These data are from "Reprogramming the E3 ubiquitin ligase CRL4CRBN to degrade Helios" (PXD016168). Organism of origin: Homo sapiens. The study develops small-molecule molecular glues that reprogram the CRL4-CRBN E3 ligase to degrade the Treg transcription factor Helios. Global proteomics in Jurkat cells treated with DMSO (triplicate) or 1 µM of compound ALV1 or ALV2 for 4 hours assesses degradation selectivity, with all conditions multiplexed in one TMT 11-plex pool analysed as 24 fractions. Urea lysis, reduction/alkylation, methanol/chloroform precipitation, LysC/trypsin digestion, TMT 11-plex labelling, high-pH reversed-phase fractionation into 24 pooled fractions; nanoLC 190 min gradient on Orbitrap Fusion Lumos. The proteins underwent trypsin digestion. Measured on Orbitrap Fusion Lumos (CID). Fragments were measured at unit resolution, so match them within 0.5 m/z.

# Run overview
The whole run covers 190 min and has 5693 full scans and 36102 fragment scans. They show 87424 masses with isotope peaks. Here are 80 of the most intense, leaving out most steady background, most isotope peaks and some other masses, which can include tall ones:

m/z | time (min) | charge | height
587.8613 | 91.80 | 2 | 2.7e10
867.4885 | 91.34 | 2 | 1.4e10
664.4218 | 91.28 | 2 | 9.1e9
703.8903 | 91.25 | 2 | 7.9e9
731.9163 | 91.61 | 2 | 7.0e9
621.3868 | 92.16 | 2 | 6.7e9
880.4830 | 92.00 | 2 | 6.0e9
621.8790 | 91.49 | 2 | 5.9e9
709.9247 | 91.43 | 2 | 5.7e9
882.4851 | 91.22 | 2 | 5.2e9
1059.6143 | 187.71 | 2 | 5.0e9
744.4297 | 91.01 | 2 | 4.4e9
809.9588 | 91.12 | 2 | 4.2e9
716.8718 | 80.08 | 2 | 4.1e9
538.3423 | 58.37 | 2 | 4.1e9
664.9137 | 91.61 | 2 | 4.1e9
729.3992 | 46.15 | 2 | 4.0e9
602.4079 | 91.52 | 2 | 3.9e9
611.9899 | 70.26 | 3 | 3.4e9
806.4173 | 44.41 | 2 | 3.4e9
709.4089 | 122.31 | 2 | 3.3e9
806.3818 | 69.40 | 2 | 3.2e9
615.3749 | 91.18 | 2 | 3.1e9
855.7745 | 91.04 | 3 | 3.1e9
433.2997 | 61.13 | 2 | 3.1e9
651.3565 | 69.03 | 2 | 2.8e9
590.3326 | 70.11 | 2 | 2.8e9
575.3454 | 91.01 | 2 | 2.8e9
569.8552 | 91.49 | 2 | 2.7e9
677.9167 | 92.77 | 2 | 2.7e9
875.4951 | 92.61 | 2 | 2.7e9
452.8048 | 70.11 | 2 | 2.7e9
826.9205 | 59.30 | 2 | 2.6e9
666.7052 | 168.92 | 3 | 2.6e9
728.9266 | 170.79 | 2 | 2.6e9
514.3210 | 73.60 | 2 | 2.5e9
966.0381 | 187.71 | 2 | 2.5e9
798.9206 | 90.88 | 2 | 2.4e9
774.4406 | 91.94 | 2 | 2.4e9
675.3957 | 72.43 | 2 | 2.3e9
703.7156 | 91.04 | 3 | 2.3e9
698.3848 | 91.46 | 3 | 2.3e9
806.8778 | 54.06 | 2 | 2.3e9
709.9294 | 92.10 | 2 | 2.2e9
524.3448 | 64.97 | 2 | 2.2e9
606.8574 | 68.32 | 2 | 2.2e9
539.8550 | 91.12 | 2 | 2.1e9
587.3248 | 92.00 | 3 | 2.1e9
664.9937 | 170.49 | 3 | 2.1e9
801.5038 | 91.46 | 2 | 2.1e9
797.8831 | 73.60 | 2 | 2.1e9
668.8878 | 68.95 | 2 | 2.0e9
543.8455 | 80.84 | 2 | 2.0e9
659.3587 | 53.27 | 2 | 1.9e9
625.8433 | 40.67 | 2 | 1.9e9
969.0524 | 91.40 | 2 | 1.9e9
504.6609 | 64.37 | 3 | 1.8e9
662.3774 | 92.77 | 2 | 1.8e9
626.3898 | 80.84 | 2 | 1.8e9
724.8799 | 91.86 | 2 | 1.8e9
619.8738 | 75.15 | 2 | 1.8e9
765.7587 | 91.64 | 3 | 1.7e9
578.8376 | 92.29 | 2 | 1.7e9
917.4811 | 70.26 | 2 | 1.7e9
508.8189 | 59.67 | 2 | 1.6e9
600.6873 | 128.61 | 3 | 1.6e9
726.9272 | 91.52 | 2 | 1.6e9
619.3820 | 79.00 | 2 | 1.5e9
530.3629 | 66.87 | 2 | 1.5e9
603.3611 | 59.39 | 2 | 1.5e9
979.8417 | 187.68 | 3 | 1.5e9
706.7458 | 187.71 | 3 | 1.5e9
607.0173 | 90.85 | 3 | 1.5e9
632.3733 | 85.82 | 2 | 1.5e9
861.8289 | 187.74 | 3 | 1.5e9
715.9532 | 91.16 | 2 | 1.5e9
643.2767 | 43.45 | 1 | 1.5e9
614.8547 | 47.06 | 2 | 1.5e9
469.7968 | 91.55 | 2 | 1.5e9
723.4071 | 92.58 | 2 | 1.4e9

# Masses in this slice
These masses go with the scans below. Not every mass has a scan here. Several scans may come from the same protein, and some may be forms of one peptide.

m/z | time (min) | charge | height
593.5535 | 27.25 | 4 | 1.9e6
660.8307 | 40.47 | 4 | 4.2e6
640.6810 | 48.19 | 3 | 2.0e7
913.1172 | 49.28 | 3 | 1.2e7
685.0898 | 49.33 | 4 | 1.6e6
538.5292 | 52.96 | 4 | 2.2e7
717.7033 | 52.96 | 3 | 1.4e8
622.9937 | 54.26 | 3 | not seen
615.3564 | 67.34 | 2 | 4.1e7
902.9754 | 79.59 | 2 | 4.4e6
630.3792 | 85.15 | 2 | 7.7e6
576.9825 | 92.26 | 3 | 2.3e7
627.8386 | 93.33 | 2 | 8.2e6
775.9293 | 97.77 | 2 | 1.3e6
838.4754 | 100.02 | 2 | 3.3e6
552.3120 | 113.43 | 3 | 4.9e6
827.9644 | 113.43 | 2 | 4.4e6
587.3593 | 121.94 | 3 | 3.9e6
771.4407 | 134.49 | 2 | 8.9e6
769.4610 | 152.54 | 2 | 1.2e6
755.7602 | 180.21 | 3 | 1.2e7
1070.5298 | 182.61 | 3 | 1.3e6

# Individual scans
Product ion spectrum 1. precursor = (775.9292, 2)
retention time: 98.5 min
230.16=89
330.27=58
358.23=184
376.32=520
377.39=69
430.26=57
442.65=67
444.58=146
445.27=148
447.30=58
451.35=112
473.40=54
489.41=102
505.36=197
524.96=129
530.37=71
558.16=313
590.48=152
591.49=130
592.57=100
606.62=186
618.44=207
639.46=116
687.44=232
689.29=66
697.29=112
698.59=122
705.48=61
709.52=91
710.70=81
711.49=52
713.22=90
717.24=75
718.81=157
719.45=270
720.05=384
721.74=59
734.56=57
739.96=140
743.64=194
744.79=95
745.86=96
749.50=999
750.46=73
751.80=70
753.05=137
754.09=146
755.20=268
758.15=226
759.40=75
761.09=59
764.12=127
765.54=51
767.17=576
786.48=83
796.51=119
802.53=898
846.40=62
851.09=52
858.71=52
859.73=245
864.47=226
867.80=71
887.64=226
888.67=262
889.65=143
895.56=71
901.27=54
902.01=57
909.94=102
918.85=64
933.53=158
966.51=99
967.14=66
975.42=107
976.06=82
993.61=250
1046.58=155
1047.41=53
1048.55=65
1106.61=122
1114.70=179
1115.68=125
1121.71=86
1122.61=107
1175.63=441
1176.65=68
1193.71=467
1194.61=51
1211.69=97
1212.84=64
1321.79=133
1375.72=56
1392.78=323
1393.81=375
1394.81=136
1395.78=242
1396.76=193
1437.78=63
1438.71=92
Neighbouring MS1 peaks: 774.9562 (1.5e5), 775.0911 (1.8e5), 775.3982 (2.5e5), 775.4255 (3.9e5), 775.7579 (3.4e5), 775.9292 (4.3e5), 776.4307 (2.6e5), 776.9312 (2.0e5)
Fragment matches:
* 749.50 = y4
* 802.53 = b5
* 767.17 = p-H2O(2+)
* 376.32 = y1
* 1193.71 = y8
* 1175.63 = b8
* 993.61 = y6
* 687.44 = b4
* 864.47 = y5
* 618.44 = y3
* 505.36 = y2
* 358.23 = b1
* 933.53 = b6
* 1046.58 = b7
* 445.27 = b2
* 1106.61 = y7
* 750.46 = y4 M+1
* 530.37 = a3
* 377.39 = y1 M+1
* 330.27 = a1
* 1047.41 = b7 M+1
* 1194.61 = y8 M+1
Candidate: [TMT6plex]-QSLEDMLEK[TMT6plex]
P(correct): 0.99
Next best: none
Source protein: Beta-1,3-galactosyltransferase 6 (B3GALT6, Q96L58)

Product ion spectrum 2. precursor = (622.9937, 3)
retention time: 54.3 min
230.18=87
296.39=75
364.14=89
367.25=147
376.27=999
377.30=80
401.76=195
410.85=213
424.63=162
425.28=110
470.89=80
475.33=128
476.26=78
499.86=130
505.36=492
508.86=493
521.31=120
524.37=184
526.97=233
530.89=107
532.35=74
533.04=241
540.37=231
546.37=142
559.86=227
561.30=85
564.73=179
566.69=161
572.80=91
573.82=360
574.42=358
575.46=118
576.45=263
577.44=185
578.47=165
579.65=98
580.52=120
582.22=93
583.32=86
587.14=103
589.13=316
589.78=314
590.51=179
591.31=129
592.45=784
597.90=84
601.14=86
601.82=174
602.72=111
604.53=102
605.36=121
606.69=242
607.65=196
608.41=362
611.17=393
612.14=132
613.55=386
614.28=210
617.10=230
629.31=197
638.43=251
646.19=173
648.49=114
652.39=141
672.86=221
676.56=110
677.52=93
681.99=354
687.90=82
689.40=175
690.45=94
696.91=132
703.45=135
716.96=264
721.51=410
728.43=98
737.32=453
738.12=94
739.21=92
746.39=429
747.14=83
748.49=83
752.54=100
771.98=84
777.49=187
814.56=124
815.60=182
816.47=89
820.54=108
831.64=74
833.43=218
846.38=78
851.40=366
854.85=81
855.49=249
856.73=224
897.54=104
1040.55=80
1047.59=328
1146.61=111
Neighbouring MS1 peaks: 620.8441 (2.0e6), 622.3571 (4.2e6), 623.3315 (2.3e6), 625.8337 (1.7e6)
Fragment matches:
* 376.27 = y1
* 592.45 = y3
* 508.86 = y7(2+)
* 505.36 = y2
* 746.39 = b14(2+)
* 721.51 = y4
* 851.40 = b8
* 573.82 = b11(2+)
* 681.99 = b13(2+)
* 1047.59 = b10
* 638.43 = b12(2+)
* 833.43 = b8-H2O
* 524.37 = b10(2+)
* 601.82 = y9(2+)
* 703.45 = y4-H2O
* 1146.61 = b11
* 820.54 = y5
* 377.30 = y1 M+1
Candidate: DDPHLSSVPVVESEK[TMT6plex]
P(correct): 0.99
Next best: none
Source protein: Spliceosome-associated protein CWC27 homolog (CWC27, Q6UX04)

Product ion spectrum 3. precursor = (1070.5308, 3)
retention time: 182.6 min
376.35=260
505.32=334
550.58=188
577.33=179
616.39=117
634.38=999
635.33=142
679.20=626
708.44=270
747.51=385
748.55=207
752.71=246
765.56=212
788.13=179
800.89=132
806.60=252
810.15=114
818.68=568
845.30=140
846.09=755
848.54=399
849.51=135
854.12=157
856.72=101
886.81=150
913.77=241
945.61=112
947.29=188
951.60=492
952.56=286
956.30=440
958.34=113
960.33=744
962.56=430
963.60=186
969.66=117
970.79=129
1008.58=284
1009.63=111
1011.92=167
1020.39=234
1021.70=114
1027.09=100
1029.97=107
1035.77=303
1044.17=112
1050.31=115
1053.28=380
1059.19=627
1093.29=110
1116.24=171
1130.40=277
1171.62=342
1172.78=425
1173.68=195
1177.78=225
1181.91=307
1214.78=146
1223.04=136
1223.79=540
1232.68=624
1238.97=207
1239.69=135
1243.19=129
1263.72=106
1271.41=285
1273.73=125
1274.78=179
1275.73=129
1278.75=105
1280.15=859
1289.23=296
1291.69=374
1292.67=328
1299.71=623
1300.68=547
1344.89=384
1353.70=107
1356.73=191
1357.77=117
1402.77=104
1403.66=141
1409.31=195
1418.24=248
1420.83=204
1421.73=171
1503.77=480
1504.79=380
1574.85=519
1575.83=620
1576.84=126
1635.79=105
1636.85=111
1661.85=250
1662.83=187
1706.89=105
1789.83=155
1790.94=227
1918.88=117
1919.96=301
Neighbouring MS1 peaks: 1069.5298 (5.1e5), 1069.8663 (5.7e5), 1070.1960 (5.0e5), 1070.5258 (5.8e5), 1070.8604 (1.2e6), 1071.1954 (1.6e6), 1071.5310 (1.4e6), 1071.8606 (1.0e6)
Fragment matches:
* 634.38 = y3
* 960.33 = b15(2+)
* 1299.71 = b9
* 1575.83 = b12 M+1
* 818.68 = y12(2+)
* 1300.68 = b9 M+1
* 1574.85 = b12
* 951.60 = b6
* 1503.77 = b11
* 956.30 = y15(2+)
* 962.56 = y6
* 1172.78 = b19-H2O(2+)
* 848.54 = y5
* 747.51 = y4
* 1504.79 = b11 M+1
* 1291.69 = y9
* 1171.62 = b8
* 505.32 = y2
* 1292.67 = y9 M+1
* 1181.91 = b19(2+)
* 952.56 = b6 M+1
* 1008.58 = b7
* 1130.40 = y18(2+)
* 708.44 = b4
* 376.35 = y1
* 1661.85 = b13
* 1177.78 = y8
* 765.56 = b5
* 748.55 = y4 M+1
* 1420.83 = y10
* 1356.73 = b10
* 1662.83 = b13 M+1
* 963.60 = y6 M+1
* 788.13 = b12(2+)
* 577.33 = b3
* 1421.73 = y10 M+1
* 854.12 = y13(2+)
* 1789.83 = b14
* 635.33 = y3 M+1
* 1223.04 = y19(2+) or b20-H2O(2+)
* 849.51 = y5 M+1
* 1273.73 = y9-H2O
* 1357.77 = b10 M+1
* 616.39 = y3-H2O
* 1918.88 = b15
* 1636.85 = y12 M+1
* 1009.63 = b7 M+1
* 1635.79 = y12
* 1706.89 = y13
* 1402.77 = y10-H2O
Candidate: [TMT6plex]-IAYMGWGYQGFASQENTNNTIEEK[TMT6plex]
P(correct): 0.99
Next best: none
Source protein: tRNA pseudouridine(38/39) synthase (PUS3, Q9BZE2)

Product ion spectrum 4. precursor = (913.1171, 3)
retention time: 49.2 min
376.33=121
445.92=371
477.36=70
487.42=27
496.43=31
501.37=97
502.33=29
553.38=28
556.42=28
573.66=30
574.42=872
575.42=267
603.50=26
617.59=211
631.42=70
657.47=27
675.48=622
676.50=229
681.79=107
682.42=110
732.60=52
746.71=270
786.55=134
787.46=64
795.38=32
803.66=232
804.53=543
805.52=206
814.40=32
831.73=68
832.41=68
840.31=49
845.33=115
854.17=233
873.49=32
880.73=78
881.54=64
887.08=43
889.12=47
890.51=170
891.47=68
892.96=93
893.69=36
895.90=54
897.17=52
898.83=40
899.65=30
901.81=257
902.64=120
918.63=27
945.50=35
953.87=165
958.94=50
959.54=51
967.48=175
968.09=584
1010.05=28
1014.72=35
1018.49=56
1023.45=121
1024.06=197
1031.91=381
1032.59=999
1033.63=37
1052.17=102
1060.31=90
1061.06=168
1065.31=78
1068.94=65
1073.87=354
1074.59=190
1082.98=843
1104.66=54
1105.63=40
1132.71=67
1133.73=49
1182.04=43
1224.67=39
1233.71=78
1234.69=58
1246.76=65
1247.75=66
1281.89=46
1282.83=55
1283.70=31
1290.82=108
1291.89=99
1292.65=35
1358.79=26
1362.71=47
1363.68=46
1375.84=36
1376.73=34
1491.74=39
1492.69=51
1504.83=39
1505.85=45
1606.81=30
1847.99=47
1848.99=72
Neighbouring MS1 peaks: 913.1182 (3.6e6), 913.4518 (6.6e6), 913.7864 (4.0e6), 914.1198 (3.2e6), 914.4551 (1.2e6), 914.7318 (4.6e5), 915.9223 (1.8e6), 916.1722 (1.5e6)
Fragment matches:
* 574.42 = y3
* 1082.98 = b16(2+)
* 675.48 = y4
* 804.53 = y5
* 1031.91 = b15(2+)
* 445.92 = b5(2+)
* 1073.87 = b16-H2O(2+) or b16-NH3(2+)
* 746.71 = b10(2+)
* 575.42 = y3 M+1
* 854.17 = b12(2+)
* 803.66 = b11(2+)
* 676.50 = y4 M+1
* 617.59 = b8(2+)
* 805.52 = y5 M+1
* 967.48 = b14(2+)
* 890.51 = b5
* 786.55 = y5-H2O
* 376.33 = y1
* 1023.45 = b15-H2O(2+) or b15-NH3(2+)
* 845.33 = b12-H2O(2+) or b12-NH3(2+)
* 681.79 = b9(2+)
* 501.37 = b2
* 1233.71 = b8
* 477.36 = y2
* 891.47 = b5 M+1
* 1132.71 = y8
* 1246.76 = y9
* 1234.69 = b8 M+1
* 1104.66 = b7
* 1133.73 = y8 M+1
* 1847.99 = y14
* 1362.71 = b9
* 1363.68 = b9 M+1
* 1505.85 = y11 M+1
* 1105.63 = b7 M+1
* 1504.83 = y11
* 1491.74 = b10
* 1375.84 = y10
* 1376.73 = y10 M+1
* 502.33 = b2 M+1
* 556.42 = y3-H2O
* 657.47 = y4-H2O
* 1358.79 = y10-NH3
Candidate: [TMT6plex]-RDC[Carbamidomethyl]NDTLEEENTNLETPTK[TMT6plex]
P(correct): 0.99
Next best: none
Source protein: tRNA pseudouridine(38/39) synthase (PUS3, Q9BZE2)

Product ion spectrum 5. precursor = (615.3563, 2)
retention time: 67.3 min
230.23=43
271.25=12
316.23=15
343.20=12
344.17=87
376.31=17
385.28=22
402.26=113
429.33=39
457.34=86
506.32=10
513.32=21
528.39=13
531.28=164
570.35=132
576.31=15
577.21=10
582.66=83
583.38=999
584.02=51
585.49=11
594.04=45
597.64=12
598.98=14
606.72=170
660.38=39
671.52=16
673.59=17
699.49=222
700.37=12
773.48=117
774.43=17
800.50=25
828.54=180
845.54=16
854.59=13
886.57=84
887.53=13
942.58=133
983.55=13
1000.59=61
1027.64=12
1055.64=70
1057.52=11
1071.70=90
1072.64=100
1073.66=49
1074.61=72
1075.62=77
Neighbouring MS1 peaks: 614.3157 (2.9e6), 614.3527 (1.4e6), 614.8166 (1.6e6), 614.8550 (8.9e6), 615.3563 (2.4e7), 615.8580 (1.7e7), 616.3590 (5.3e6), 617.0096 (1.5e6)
Fragment matches:
* 699.49 = b4
* 828.54 = b5
* 606.72 = p-H2O(2+)
* 531.28 = y4
* 942.58 = b6
* 570.35 = b3
* 773.48 = y6
* 402.26 = y3
* 344.17 = b1
* 457.34 = b2
* 886.57 = y7
* 1055.64 = b7
* 429.33 = a2
* 660.38 = y5
* 800.50 = a5
* 385.28 = y3-NH3
* 513.32 = y4-H2O
* 774.43 = y6 M+1
* 887.53 = y7 M+1
* 700.37 = b4 M+1
Candidate: [TMT6plex]-NILEENLR
P(correct): 0.85
Next best: [TMT6plex]-NILEENIR (prob. 0.10)
Source protein: Sperm-associated antigen 5 (SPAG5, Q96R06) (or a close relative)

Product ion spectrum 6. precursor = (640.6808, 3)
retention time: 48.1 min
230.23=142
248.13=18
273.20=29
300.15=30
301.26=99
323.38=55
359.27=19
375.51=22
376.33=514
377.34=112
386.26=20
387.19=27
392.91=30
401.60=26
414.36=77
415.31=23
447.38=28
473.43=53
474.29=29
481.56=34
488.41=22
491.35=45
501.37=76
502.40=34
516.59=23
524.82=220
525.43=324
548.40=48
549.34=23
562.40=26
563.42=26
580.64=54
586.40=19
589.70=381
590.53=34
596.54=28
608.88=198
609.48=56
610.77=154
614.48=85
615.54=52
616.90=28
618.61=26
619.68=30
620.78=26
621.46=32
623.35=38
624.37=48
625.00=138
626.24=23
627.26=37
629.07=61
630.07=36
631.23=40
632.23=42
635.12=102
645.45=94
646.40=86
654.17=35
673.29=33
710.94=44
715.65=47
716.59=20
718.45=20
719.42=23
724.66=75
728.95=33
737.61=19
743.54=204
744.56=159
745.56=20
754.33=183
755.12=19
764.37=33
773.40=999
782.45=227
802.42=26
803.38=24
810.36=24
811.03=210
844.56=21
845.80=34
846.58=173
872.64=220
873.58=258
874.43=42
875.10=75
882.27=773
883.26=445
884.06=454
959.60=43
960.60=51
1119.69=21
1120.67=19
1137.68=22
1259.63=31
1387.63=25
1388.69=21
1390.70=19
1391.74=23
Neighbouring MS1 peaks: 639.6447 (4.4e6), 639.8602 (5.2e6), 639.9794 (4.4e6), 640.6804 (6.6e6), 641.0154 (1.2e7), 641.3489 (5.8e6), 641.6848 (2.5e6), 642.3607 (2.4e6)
Fragment matches:
* 376.33 = y1
* 589.70 = y8(2+)
* 872.64 = b6
* 524.82 = y7(2+)
* 743.54 = b5
* 754.33 = y11(2+)
* 377.34 = y1 M+1
* 635.12 = p-H2O(3+)
* 301.26 = b1
* 645.45 = y4
* 614.48 = b4
* 414.36 = b2
* 501.37 = b3
* 548.40 = y3
* 491.35 = y2
* 959.60 = b7
* 502.40 = b3 M+1
* 549.34 = y3 M+1
* 415.31 = b2 M+1
* 1119.69 = b8
* 1120.67 = b8 M+1
Candidate: [TMT6plex]-ALSIEESC[Carbamidomethyl]RPGDK[TMT6plex]
P(correct): 0.99
Next best: none
Source protein: Succinate dehydrogenase [ubiquinone] flavoprotein subunit, mitochondrial (SDHA, P31040)

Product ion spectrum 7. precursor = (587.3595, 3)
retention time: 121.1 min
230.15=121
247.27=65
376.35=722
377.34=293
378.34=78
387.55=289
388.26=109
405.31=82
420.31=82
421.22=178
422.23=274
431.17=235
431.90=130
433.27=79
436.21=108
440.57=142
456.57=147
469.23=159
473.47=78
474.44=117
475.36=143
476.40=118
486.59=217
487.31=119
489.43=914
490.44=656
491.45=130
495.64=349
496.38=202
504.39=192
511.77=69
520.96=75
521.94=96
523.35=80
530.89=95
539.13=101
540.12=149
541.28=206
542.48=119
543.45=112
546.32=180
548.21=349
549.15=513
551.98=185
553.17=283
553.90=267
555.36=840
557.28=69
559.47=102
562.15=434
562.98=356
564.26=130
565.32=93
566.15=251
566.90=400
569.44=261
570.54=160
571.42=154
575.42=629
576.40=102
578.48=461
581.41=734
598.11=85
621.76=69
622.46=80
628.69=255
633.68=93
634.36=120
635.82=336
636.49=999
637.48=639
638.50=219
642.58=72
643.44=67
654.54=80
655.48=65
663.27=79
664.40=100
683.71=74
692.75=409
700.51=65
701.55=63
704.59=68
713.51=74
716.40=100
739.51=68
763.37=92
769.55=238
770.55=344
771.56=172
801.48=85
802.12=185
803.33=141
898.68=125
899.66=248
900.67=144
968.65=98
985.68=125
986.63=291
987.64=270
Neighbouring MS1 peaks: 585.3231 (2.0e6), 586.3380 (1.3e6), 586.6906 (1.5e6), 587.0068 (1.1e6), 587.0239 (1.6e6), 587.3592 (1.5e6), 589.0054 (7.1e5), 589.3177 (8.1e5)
Fragment matches: -
Candidate: none found

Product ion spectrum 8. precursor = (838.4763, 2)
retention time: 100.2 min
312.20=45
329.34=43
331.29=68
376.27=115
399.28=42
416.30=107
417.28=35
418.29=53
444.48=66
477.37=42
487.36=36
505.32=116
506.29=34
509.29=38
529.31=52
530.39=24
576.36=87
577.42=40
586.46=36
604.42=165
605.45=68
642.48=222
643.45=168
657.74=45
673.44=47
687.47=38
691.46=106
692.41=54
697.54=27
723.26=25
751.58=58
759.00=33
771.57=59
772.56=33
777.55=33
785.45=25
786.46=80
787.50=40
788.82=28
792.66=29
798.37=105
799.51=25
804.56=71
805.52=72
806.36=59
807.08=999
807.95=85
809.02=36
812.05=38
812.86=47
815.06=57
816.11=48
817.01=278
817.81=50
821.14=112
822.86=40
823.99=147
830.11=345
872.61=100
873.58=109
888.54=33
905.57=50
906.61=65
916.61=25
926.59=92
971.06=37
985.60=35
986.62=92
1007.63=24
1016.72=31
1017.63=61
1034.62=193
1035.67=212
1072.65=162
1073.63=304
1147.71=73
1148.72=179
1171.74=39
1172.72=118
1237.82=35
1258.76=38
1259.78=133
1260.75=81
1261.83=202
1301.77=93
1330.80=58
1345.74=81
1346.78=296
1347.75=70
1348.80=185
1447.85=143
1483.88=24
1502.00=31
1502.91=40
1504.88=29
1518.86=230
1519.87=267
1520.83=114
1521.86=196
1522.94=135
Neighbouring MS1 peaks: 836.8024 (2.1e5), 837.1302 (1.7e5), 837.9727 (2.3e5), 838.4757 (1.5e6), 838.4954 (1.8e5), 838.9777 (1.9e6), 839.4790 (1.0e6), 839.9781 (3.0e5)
Fragment matches:
* 642.48 = y6
* 1034.62 = b8
* 604.42 = b4
* 1072.65 = y10
* 505.32 = b3
* 416.30 = y4
* 691.46 = b5
* 872.61 = y8
* 576.36 = a4
* 1345.74 = y13
* 786.46 = b6-H2O
* 1147.71 = b9
* 804.56 = b6
* 605.45 = b4 M+1
* 331.29 = b1
* 771.57 = y7
* 692.41 = b5 M+1
* 418.29 = b2
* 529.31 = y5
* 905.57 = b7
* 312.20 = y3-NH3
* 329.34 = y3
* 399.28 = y4-NH3
* 477.37 = a3
* 1171.74 = y11
* 1258.76 = y12
* 487.36 = b3-H2O
* 417.28 = y4 M+1
* 985.60 = y9
* 506.29 = b3 M+1
* 772.56 = y7 M+1
* 1502.00 = b13
* 530.39 = y5 M+1
* 1483.88 = b13-H2O
Candidate: [TMT6plex]-TSSVSITEIISPGR
P(correct): 0.99
Next best: none
Source protein: Protein mono-ADP-ribosyltransferase PARP9 (PARP9, Q8IXQ6)

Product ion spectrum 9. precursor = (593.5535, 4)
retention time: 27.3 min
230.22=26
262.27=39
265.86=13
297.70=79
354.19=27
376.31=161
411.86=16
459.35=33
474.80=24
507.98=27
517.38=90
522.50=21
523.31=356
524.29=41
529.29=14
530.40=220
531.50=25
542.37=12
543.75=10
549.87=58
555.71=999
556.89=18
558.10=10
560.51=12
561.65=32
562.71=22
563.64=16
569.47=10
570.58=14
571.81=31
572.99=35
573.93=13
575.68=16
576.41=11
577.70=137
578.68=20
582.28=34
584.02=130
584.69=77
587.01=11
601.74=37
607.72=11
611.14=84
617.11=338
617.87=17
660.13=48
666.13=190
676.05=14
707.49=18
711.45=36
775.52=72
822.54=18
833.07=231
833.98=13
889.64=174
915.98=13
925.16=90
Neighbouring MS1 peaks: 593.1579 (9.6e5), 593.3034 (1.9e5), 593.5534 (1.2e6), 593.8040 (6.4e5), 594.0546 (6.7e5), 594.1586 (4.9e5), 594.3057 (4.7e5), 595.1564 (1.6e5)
Fragment matches:
* 555.71 = b12(3+)
* 523.31 = y2
* 617.11 = b14(3+)
* 833.07 = b12(2+)
* 889.64 = b13(2+)
* 376.31 = y1
* 517.38 = b11(3+)
* 925.16 = b14(2+)
* 297.70 = y3(2+)
* 775.52 = b11(2+)
* 524.29 = y2 M+1
* 262.27 = y2(2+)
* 711.45 = b10(2+)
* 354.19 = y4(2+)
Candidate: [TMT6plex]-ELQSQHTHC[Carbamidomethyl]AQDLAM[Oxidation]K[TMT6plex]
P(correct): 0.99
Next best: none
Source protein: Sperm-associated antigen 5 (SPAG5, Q96R06)

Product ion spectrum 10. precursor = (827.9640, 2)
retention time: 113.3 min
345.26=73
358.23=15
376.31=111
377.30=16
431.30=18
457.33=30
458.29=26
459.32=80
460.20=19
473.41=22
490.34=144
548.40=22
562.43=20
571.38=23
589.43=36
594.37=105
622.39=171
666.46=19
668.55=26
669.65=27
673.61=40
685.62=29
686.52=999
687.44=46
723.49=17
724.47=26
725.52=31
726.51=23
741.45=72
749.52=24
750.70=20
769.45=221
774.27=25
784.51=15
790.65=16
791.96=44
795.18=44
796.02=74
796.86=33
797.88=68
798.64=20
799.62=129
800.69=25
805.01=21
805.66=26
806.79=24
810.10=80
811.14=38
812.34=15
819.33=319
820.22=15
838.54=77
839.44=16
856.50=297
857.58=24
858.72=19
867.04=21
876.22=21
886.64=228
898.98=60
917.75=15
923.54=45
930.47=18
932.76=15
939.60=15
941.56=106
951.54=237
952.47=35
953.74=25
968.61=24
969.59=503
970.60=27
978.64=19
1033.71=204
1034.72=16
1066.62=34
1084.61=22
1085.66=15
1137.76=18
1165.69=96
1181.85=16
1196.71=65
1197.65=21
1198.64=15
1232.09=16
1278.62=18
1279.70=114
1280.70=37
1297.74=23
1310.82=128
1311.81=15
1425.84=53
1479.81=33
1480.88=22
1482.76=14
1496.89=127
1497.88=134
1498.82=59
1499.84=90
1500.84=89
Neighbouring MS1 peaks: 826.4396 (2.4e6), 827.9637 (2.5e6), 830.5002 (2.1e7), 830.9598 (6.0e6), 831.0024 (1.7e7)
Fragment matches:
* 686.52 = y4
* 969.59 = b6
* 819.33 = p-H2O(2+)
* 856.50 = b5
* 951.54 = b6-H2O
* 886.64 = y6
* 769.45 = b4
* 1033.71 = y7
* 622.39 = b3
* 490.34 = y2
* 799.62 = y5
* 1310.82 = y9
* 1279.70 = b9
* 376.31 = y1
* 941.56 = a6
* 594.37 = a3
* 1165.69 = b8
* 459.32 = b2
* 838.54 = b5-H2O
* 345.26 = b1
* 741.45 = a4
* 1196.71 = y8
* 687.44 = y4 M+1
* 1280.70 = b9 M+1
* 589.43 = y3
* 1066.62 = b7
* 970.60 = b6 M+1
* 668.55 = y4-H2O
* 800.69 = y5 M+1
* 857.58 = b5 M+1
* 571.38 = y3-H2O
* 473.41 = y2-NH3
* 1197.65 = y8 M+1
* 460.20 = b2 M+1
* 1034.72 = y7 M+1
* 377.30 = y1 M+1
* 1311.81 = y9 M+1
Candidate: [TMT6plex]-DNYFSLPVNK[TMT6plex]
P(correct): 0.99
Next best: none
Source protein: Autophagy-related protein 2 homolog B (ATG2B, Q96BY7)

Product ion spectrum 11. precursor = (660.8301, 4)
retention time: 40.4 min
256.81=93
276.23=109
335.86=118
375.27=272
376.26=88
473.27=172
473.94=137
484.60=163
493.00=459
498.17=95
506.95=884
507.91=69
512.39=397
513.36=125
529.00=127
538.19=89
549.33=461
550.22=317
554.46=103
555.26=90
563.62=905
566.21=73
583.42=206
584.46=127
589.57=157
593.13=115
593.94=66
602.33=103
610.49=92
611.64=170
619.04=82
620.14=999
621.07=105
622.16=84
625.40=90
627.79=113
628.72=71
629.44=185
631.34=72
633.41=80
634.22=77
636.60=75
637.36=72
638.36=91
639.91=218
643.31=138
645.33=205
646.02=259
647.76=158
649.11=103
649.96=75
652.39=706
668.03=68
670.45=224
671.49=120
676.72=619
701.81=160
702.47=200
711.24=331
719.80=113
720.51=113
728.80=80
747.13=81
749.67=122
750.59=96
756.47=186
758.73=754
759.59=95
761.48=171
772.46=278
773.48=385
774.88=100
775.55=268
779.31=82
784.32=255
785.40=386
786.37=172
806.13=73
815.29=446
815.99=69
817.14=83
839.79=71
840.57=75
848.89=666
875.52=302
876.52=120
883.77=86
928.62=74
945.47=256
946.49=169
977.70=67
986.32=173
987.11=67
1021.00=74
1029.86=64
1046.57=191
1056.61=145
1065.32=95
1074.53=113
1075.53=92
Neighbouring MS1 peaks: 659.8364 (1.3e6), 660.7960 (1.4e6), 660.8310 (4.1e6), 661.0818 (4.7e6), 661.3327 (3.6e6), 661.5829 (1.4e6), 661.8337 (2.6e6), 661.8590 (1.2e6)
Fragment matches:
* 620.14 = b9(2+)
* 563.62 = b8(2+)
* 506.95 = b7(2+)
* 758.73 = y13(2+)
* 848.89 = b13(2+)
* 676.72 = b10(2+)
* 815.29 = y14(2+)
* 512.39 = y4
* 785.40 = y7
* 875.52 = b6
* 375.27 = y3
* 945.47 = y8
* 670.45 = y6
* 583.42 = y5
* 645.33 = y11(2+)
* 986.32 = b15(2+)
* 786.37 = y7 M+1
* 761.48 = b5
* 946.49 = y8 M+1
* 701.81 = y12(2+)
* 513.36 = y4 M+1
* 876.52 = b6 M+1
* 671.49 = y6 M+1
* 335.86 = y6(2+)
* 1074.53 = y9
* 1065.32 = b17(2+)
* 1075.53 = y9 M+1
* 376.26 = y3 M+1
* 883.77 = y15(2+)
* 633.41 = b4
* 928.62 = b14(2+)
* 806.13 = y14-H2O(2+)
Candidate: [TMT6plex]-TNSTQNHLLLSQEC[Carbamidomethyl]DSAHSLR
P(correct): 0.99
Next best: none
Source protein: A-kinase anchor protein 10, mitochondrial (AKAP10, O43572)

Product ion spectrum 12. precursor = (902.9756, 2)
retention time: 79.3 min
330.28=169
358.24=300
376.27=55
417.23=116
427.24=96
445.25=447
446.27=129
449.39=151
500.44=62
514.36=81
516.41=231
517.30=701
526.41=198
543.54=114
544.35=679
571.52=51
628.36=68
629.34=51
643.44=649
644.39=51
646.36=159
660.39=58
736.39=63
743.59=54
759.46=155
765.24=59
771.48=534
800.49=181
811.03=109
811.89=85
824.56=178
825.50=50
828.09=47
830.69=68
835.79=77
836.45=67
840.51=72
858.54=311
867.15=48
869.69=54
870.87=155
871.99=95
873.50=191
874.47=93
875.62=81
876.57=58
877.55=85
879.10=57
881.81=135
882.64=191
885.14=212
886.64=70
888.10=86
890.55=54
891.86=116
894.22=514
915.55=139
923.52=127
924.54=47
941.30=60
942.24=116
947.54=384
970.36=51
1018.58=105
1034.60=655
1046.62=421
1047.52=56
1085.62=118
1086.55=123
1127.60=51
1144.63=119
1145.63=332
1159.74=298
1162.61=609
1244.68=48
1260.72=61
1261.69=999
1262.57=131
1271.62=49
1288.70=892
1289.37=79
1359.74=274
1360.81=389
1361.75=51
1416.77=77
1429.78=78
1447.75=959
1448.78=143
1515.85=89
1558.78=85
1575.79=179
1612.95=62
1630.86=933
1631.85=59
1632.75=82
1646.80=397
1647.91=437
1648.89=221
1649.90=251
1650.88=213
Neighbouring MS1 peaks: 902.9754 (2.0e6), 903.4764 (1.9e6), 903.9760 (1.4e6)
Fragment matches:
* 1261.69 = y12
* 1447.75 = y14
* 1630.86 = b14
* 1288.70 = b10
* 517.30 = y5
* 544.35 = b3
* 1034.60 = y10
* 643.44 = b4
* 1162.61 = y11
* 771.48 = b5
* 894.22 = p-H2O(2+)
* 445.25 = b2
* 1046.62 = b8
* 1360.81 = y13
* 947.54 = y9
* 858.54 = b6
* 358.24 = b1
* 1159.74 = b9
* 1359.74 = b11
* 516.41 = a3
* 526.41 = b3-H2O
* 873.50 = y8-NH3
* 330.28 = a1
* 646.36 = y6
* 759.46 = y7
* 1448.78 = y14 M+1
* 915.55 = b7
* 1262.57 = y12 M+1
* 446.27 = y4
* 1144.63 = y11-H2O
* 417.23 = a2
* 1018.58 = a8
* 427.24 = b2-H2O
* 874.47 = y8-NH3 M+1
* 1515.85 = b13
* 1429.78 = y14-H2O
* 1416.77 = b12
* 840.51 = b6-H2O
* 628.36 = y6-H2O
* 1612.95 = b14-H2O
* 1260.72 = a10
* 1631.85 = b14 M+1
* 1047.52 = b8 M+1
* 743.59 = a5
* 890.55 = y8
* 1361.75 = y13 M+1
* 644.39 = b4 M+1
* 1271.62 = b10-NH3
* 1244.68 = y12-NH3
Candidate: [TMT6plex]-QSVVQSGMLEAGVDR
P(correct): 0.99
Next best: none
Source protein: Biorientation of chromosomes in cell division protein 1 (BOD1, Q96IK1)

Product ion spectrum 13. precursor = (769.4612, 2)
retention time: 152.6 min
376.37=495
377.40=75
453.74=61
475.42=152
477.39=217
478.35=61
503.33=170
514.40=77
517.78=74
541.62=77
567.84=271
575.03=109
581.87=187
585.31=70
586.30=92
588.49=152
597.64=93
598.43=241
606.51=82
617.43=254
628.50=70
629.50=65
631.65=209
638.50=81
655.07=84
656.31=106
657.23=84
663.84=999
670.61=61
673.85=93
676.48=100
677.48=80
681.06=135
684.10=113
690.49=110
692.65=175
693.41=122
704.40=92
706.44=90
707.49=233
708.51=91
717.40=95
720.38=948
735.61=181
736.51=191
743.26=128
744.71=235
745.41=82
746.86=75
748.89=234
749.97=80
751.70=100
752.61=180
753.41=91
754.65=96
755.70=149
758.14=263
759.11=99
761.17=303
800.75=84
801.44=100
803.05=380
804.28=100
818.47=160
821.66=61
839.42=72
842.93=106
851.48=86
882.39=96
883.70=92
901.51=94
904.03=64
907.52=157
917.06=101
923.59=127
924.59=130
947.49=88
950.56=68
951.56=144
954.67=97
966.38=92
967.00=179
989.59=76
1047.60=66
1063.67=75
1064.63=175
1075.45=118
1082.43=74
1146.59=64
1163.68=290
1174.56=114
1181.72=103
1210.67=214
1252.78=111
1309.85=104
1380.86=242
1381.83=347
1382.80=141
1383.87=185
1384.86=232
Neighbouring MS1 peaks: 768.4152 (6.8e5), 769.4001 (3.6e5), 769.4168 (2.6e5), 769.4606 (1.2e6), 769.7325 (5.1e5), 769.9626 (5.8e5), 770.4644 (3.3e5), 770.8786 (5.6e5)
Fragment matches:
* 376.37 = y1
* 477.39 = y6(2+)
* 735.61 = y4
* 475.42 = y2
* 588.49 = y3
* 656.31 = b5
* 638.50 = b5-H2O
* 1063.67 = b8
* 377.40 = y1 M+1
* 585.31 = b4
* 628.50 = a5
* 950.56 = b7
Candidate: [TMT6plex]-GPSNAFFLVK[TMT6plex]
P(correct): 0.90
Next best: none
Source protein: Transcriptional enhancer factor TEF-3 (TEAD4, Q15561)

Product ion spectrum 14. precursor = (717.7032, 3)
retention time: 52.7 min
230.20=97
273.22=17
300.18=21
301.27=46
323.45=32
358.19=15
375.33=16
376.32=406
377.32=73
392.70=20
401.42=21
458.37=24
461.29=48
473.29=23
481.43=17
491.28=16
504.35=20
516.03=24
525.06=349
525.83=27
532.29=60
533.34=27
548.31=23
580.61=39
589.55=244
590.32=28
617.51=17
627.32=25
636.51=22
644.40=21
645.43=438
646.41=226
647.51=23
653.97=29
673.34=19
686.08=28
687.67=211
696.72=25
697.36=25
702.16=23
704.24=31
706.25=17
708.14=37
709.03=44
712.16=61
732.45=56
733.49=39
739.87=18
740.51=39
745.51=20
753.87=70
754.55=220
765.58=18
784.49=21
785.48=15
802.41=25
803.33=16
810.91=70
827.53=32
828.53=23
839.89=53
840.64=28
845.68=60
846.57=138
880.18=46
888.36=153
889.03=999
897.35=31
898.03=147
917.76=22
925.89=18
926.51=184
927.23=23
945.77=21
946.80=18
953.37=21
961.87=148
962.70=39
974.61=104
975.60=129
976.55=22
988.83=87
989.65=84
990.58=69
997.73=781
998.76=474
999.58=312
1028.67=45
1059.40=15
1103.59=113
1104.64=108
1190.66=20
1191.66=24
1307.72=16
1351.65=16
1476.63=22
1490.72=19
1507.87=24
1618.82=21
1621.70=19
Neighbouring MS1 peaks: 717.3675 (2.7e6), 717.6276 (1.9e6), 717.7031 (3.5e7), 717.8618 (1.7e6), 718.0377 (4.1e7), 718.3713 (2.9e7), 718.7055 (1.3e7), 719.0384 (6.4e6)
Compared with scan 6, the neutral mass is about 231.07 Da heavier. Recurring here: scan 6's b1, y1, y3, y7(2+) and y8(2+). Moved by the same mass: that scan's b3 to 732.45 (b5 here), b4 to 845.68 (b6 here), b5 to 974.61 (b7 here), b6 to 1103.59 (b8 here), b7 to 1190.66 (b9 here).
Fragment matches:
* 645.43 = y4 or b4
* 376.32 = y1
* 525.06 = y7(2+)
* 589.55 = y8(2+)
* 888.36 = b14(2+)
* 1103.59 = b8
* 974.61 = b7
* 377.32 = y1 M+1
* 532.29 = b3
* 845.68 = b6
* 732.45 = b5
* 461.29 = b2
* 301.27 = b1
* 827.53 = b6-H2O
* 653.97 = y9(2+)
* 533.34 = b3 M+1
* 802.41 = b12(2+)
* 548.31 = y3
* 401.42 = y5(2+)
* 784.49 = y5-NH3
* 1190.66 = b9
Candidate: [TMT6plex]-AC[Carbamidomethyl]ALSIEESC[Carbamidomethyl]RPGDK[TMT6plex]
P(correct): 0.99
Next best: none
Source protein: Succinate dehydrogenase [ubiquinone] flavoprotein subunit, mitochondrial (SDHA, P31040)

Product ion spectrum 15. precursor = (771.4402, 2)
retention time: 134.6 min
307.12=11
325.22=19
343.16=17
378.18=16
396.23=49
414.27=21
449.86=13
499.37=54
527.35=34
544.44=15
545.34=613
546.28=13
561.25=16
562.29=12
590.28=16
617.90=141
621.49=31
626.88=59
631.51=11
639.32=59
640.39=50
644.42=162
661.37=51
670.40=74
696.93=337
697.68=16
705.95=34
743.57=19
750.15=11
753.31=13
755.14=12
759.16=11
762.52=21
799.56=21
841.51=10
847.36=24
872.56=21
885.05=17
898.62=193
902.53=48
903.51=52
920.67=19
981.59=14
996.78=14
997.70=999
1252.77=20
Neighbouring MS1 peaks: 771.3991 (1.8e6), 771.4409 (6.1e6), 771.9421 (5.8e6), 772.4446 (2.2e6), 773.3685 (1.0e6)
Fragment matches:
* 997.70 = b7
* 545.34 = y6
* 898.62 = b6
* 644.42 = y7
* 670.40 = b4
* 527.35 = y6-H2O
* 872.56 = y9
* 799.56 = b5
* 762.52 = p-H2O(2+)
* 1252.77 = b10
* 546.28 = y6 M+1
Candidate: [TMT6plex]-QAQIEVVPSASAL
P(correct): 0.90
Next best: none
Source protein: Large ribosomal subunit protein uL11 (RPL12, P30050)

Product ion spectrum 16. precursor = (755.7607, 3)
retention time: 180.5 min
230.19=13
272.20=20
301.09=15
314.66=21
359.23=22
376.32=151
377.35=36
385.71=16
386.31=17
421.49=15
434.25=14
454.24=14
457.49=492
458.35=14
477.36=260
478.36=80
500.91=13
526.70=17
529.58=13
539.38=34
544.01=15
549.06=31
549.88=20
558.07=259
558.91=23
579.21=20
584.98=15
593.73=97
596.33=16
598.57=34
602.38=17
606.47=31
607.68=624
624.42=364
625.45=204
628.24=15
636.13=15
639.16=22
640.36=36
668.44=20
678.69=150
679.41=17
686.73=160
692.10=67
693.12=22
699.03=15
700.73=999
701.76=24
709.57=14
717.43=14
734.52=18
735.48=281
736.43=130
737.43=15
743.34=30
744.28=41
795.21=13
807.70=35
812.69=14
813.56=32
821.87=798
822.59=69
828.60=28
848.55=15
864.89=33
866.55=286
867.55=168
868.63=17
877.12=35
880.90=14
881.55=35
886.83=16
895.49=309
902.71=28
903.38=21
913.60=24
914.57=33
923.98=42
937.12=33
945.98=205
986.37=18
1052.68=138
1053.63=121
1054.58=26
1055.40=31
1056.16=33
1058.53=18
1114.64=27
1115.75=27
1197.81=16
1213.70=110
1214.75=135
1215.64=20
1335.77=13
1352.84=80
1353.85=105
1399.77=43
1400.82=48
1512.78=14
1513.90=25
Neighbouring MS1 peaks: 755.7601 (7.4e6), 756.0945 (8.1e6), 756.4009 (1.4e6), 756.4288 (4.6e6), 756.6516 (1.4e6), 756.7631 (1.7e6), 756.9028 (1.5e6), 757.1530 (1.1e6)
Fragment matches:
* 700.73 = b10(2+)
* 821.87 = b12(2+)
* 607.68 = b9(2+)
* 457.49 = b6(2+)
* 624.42 = y3
* 866.55 = y5
* 735.48 = y4-H2O
* 477.36 = y2
* 558.07 = b8(2+)
* 945.98 = b14(2+)
* 867.55 = y5 M+1
* 376.32 = y1
* 1052.68 = y6
* 1213.70 = b9
* 478.36 = y2 M+1
* 1352.84 = y9
* 1399.77 = b10
* 606.47 = y3-H2O
* 1114.64 = b8
* 913.60 = b6
* 359.23 = y1-NH3
* 314.66 = b3(2+)
Candidate: [TMT6plex]-RIEGLDSNVWIEFTK[TMT6plex]
P(correct): 0.99
Next best: none
Source protein: Kynurenine--oxoglutarate transaminase 3 (KYAT3, Q6YP21)

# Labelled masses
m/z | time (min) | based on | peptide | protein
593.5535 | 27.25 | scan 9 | [TMT6plex]-ELQSQHTHC[Carbamidomethyl]AQDLAM[Oxidation]K[TMT6plex] | SPAG5
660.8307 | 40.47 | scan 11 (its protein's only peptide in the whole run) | [TMT6plex]-TNSTQNHLLLSQEC[Carbamidomethyl]DSAHSLR | AKAP10 (rests on one peptide)
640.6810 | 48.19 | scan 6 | [TMT6plex]-ALSIEESC[Carbamidomethyl]RPGDK[TMT6plex] | SDHA
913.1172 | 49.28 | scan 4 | [TMT6plex]-RDC[Carbamidomethyl]NDTLEEENTNLETPTK[TMT6plex] | PUS3
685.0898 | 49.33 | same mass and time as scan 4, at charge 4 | [TMT6plex]-RDC[Carbamidomethyl]NDTLEEENTNLETPTK[TMT6plex] | PUS3
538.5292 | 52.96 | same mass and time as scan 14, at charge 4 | [TMT6plex]-AC[Carbamidomethyl]ALSIEESC[Carbamidomethyl]RPGDK[TMT6plex] | SDHA
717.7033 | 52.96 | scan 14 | [TMT6plex]-AC[Carbamidomethyl]ALSIEESC[Carbamidomethyl]RPGDK[TMT6plex] | SDHA
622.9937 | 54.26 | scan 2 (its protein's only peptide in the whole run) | DDPHLSSVPVVESEK[TMT6plex] | CWC27 (rests on one peptide)
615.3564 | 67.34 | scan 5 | [TMT6plex]-NILEENLR | SPAG5 (or a close relative)
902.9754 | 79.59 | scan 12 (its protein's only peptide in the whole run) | [TMT6plex]-QSVVQSGMLEAGVDR | BOD1 (rests on one peptide)
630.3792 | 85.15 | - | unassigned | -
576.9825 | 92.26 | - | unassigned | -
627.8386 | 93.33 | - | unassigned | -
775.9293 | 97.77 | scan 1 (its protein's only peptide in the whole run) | [TMT6plex]-QSLEDMLEK[TMT6plex] | B3GALT6 (rests on one peptide)
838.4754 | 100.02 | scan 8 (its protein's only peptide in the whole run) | [TMT6plex]-TSSVSITEIISPGR | PARP9 (rests on one peptide)
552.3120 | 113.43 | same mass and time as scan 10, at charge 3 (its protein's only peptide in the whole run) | [TMT6plex]-DNYFSLPVNK[TMT6plex] | ATG2B (rests on one peptide)
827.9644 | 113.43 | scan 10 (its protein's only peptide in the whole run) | [TMT6plex]-DNYFSLPVNK[TMT6plex] | ATG2B (rests on one peptide)
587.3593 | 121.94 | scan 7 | unassigned | -
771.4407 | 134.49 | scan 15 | [TMT6plex]-QAQIEVVPSASAL | RPL12
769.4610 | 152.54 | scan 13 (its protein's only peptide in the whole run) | [TMT6plex]-GPSNAFFLVK[TMT6plex] | TEAD4 (rests on one peptide)
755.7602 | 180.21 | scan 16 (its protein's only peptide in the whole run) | [TMT6plex]-RIEGLDSNVWIEFTK[TMT6plex] | KYAT3 (rests on one peptide)
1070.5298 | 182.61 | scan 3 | [TMT6plex]-IAYMGWGYQGFASQENTNNTIEEK[TMT6plex] | PUS3

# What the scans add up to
- Scans 3 and 4: 2 peptides of tRNA pseudouridine(38/39) synthase (PUS3, Q9BZE2). These scans cover residues 69-92 and 451-469 of its 481 residues.
- Scans 5 and 9: 2 peptides of Sperm-associated antigen 5 (SPAG5, Q96R06). These scans cover residues 738-753 and 1145-1152 of its 1193 residues. 1 of the peptides could also come from a close relative.
- Scans 6 and 14: 2 peptides of Succinate dehydrogenase [ubiquinone] flavoprotein subunit, mitochondrial (SDHA, P31040). These scans cover residues 466-480 of its 664 residues.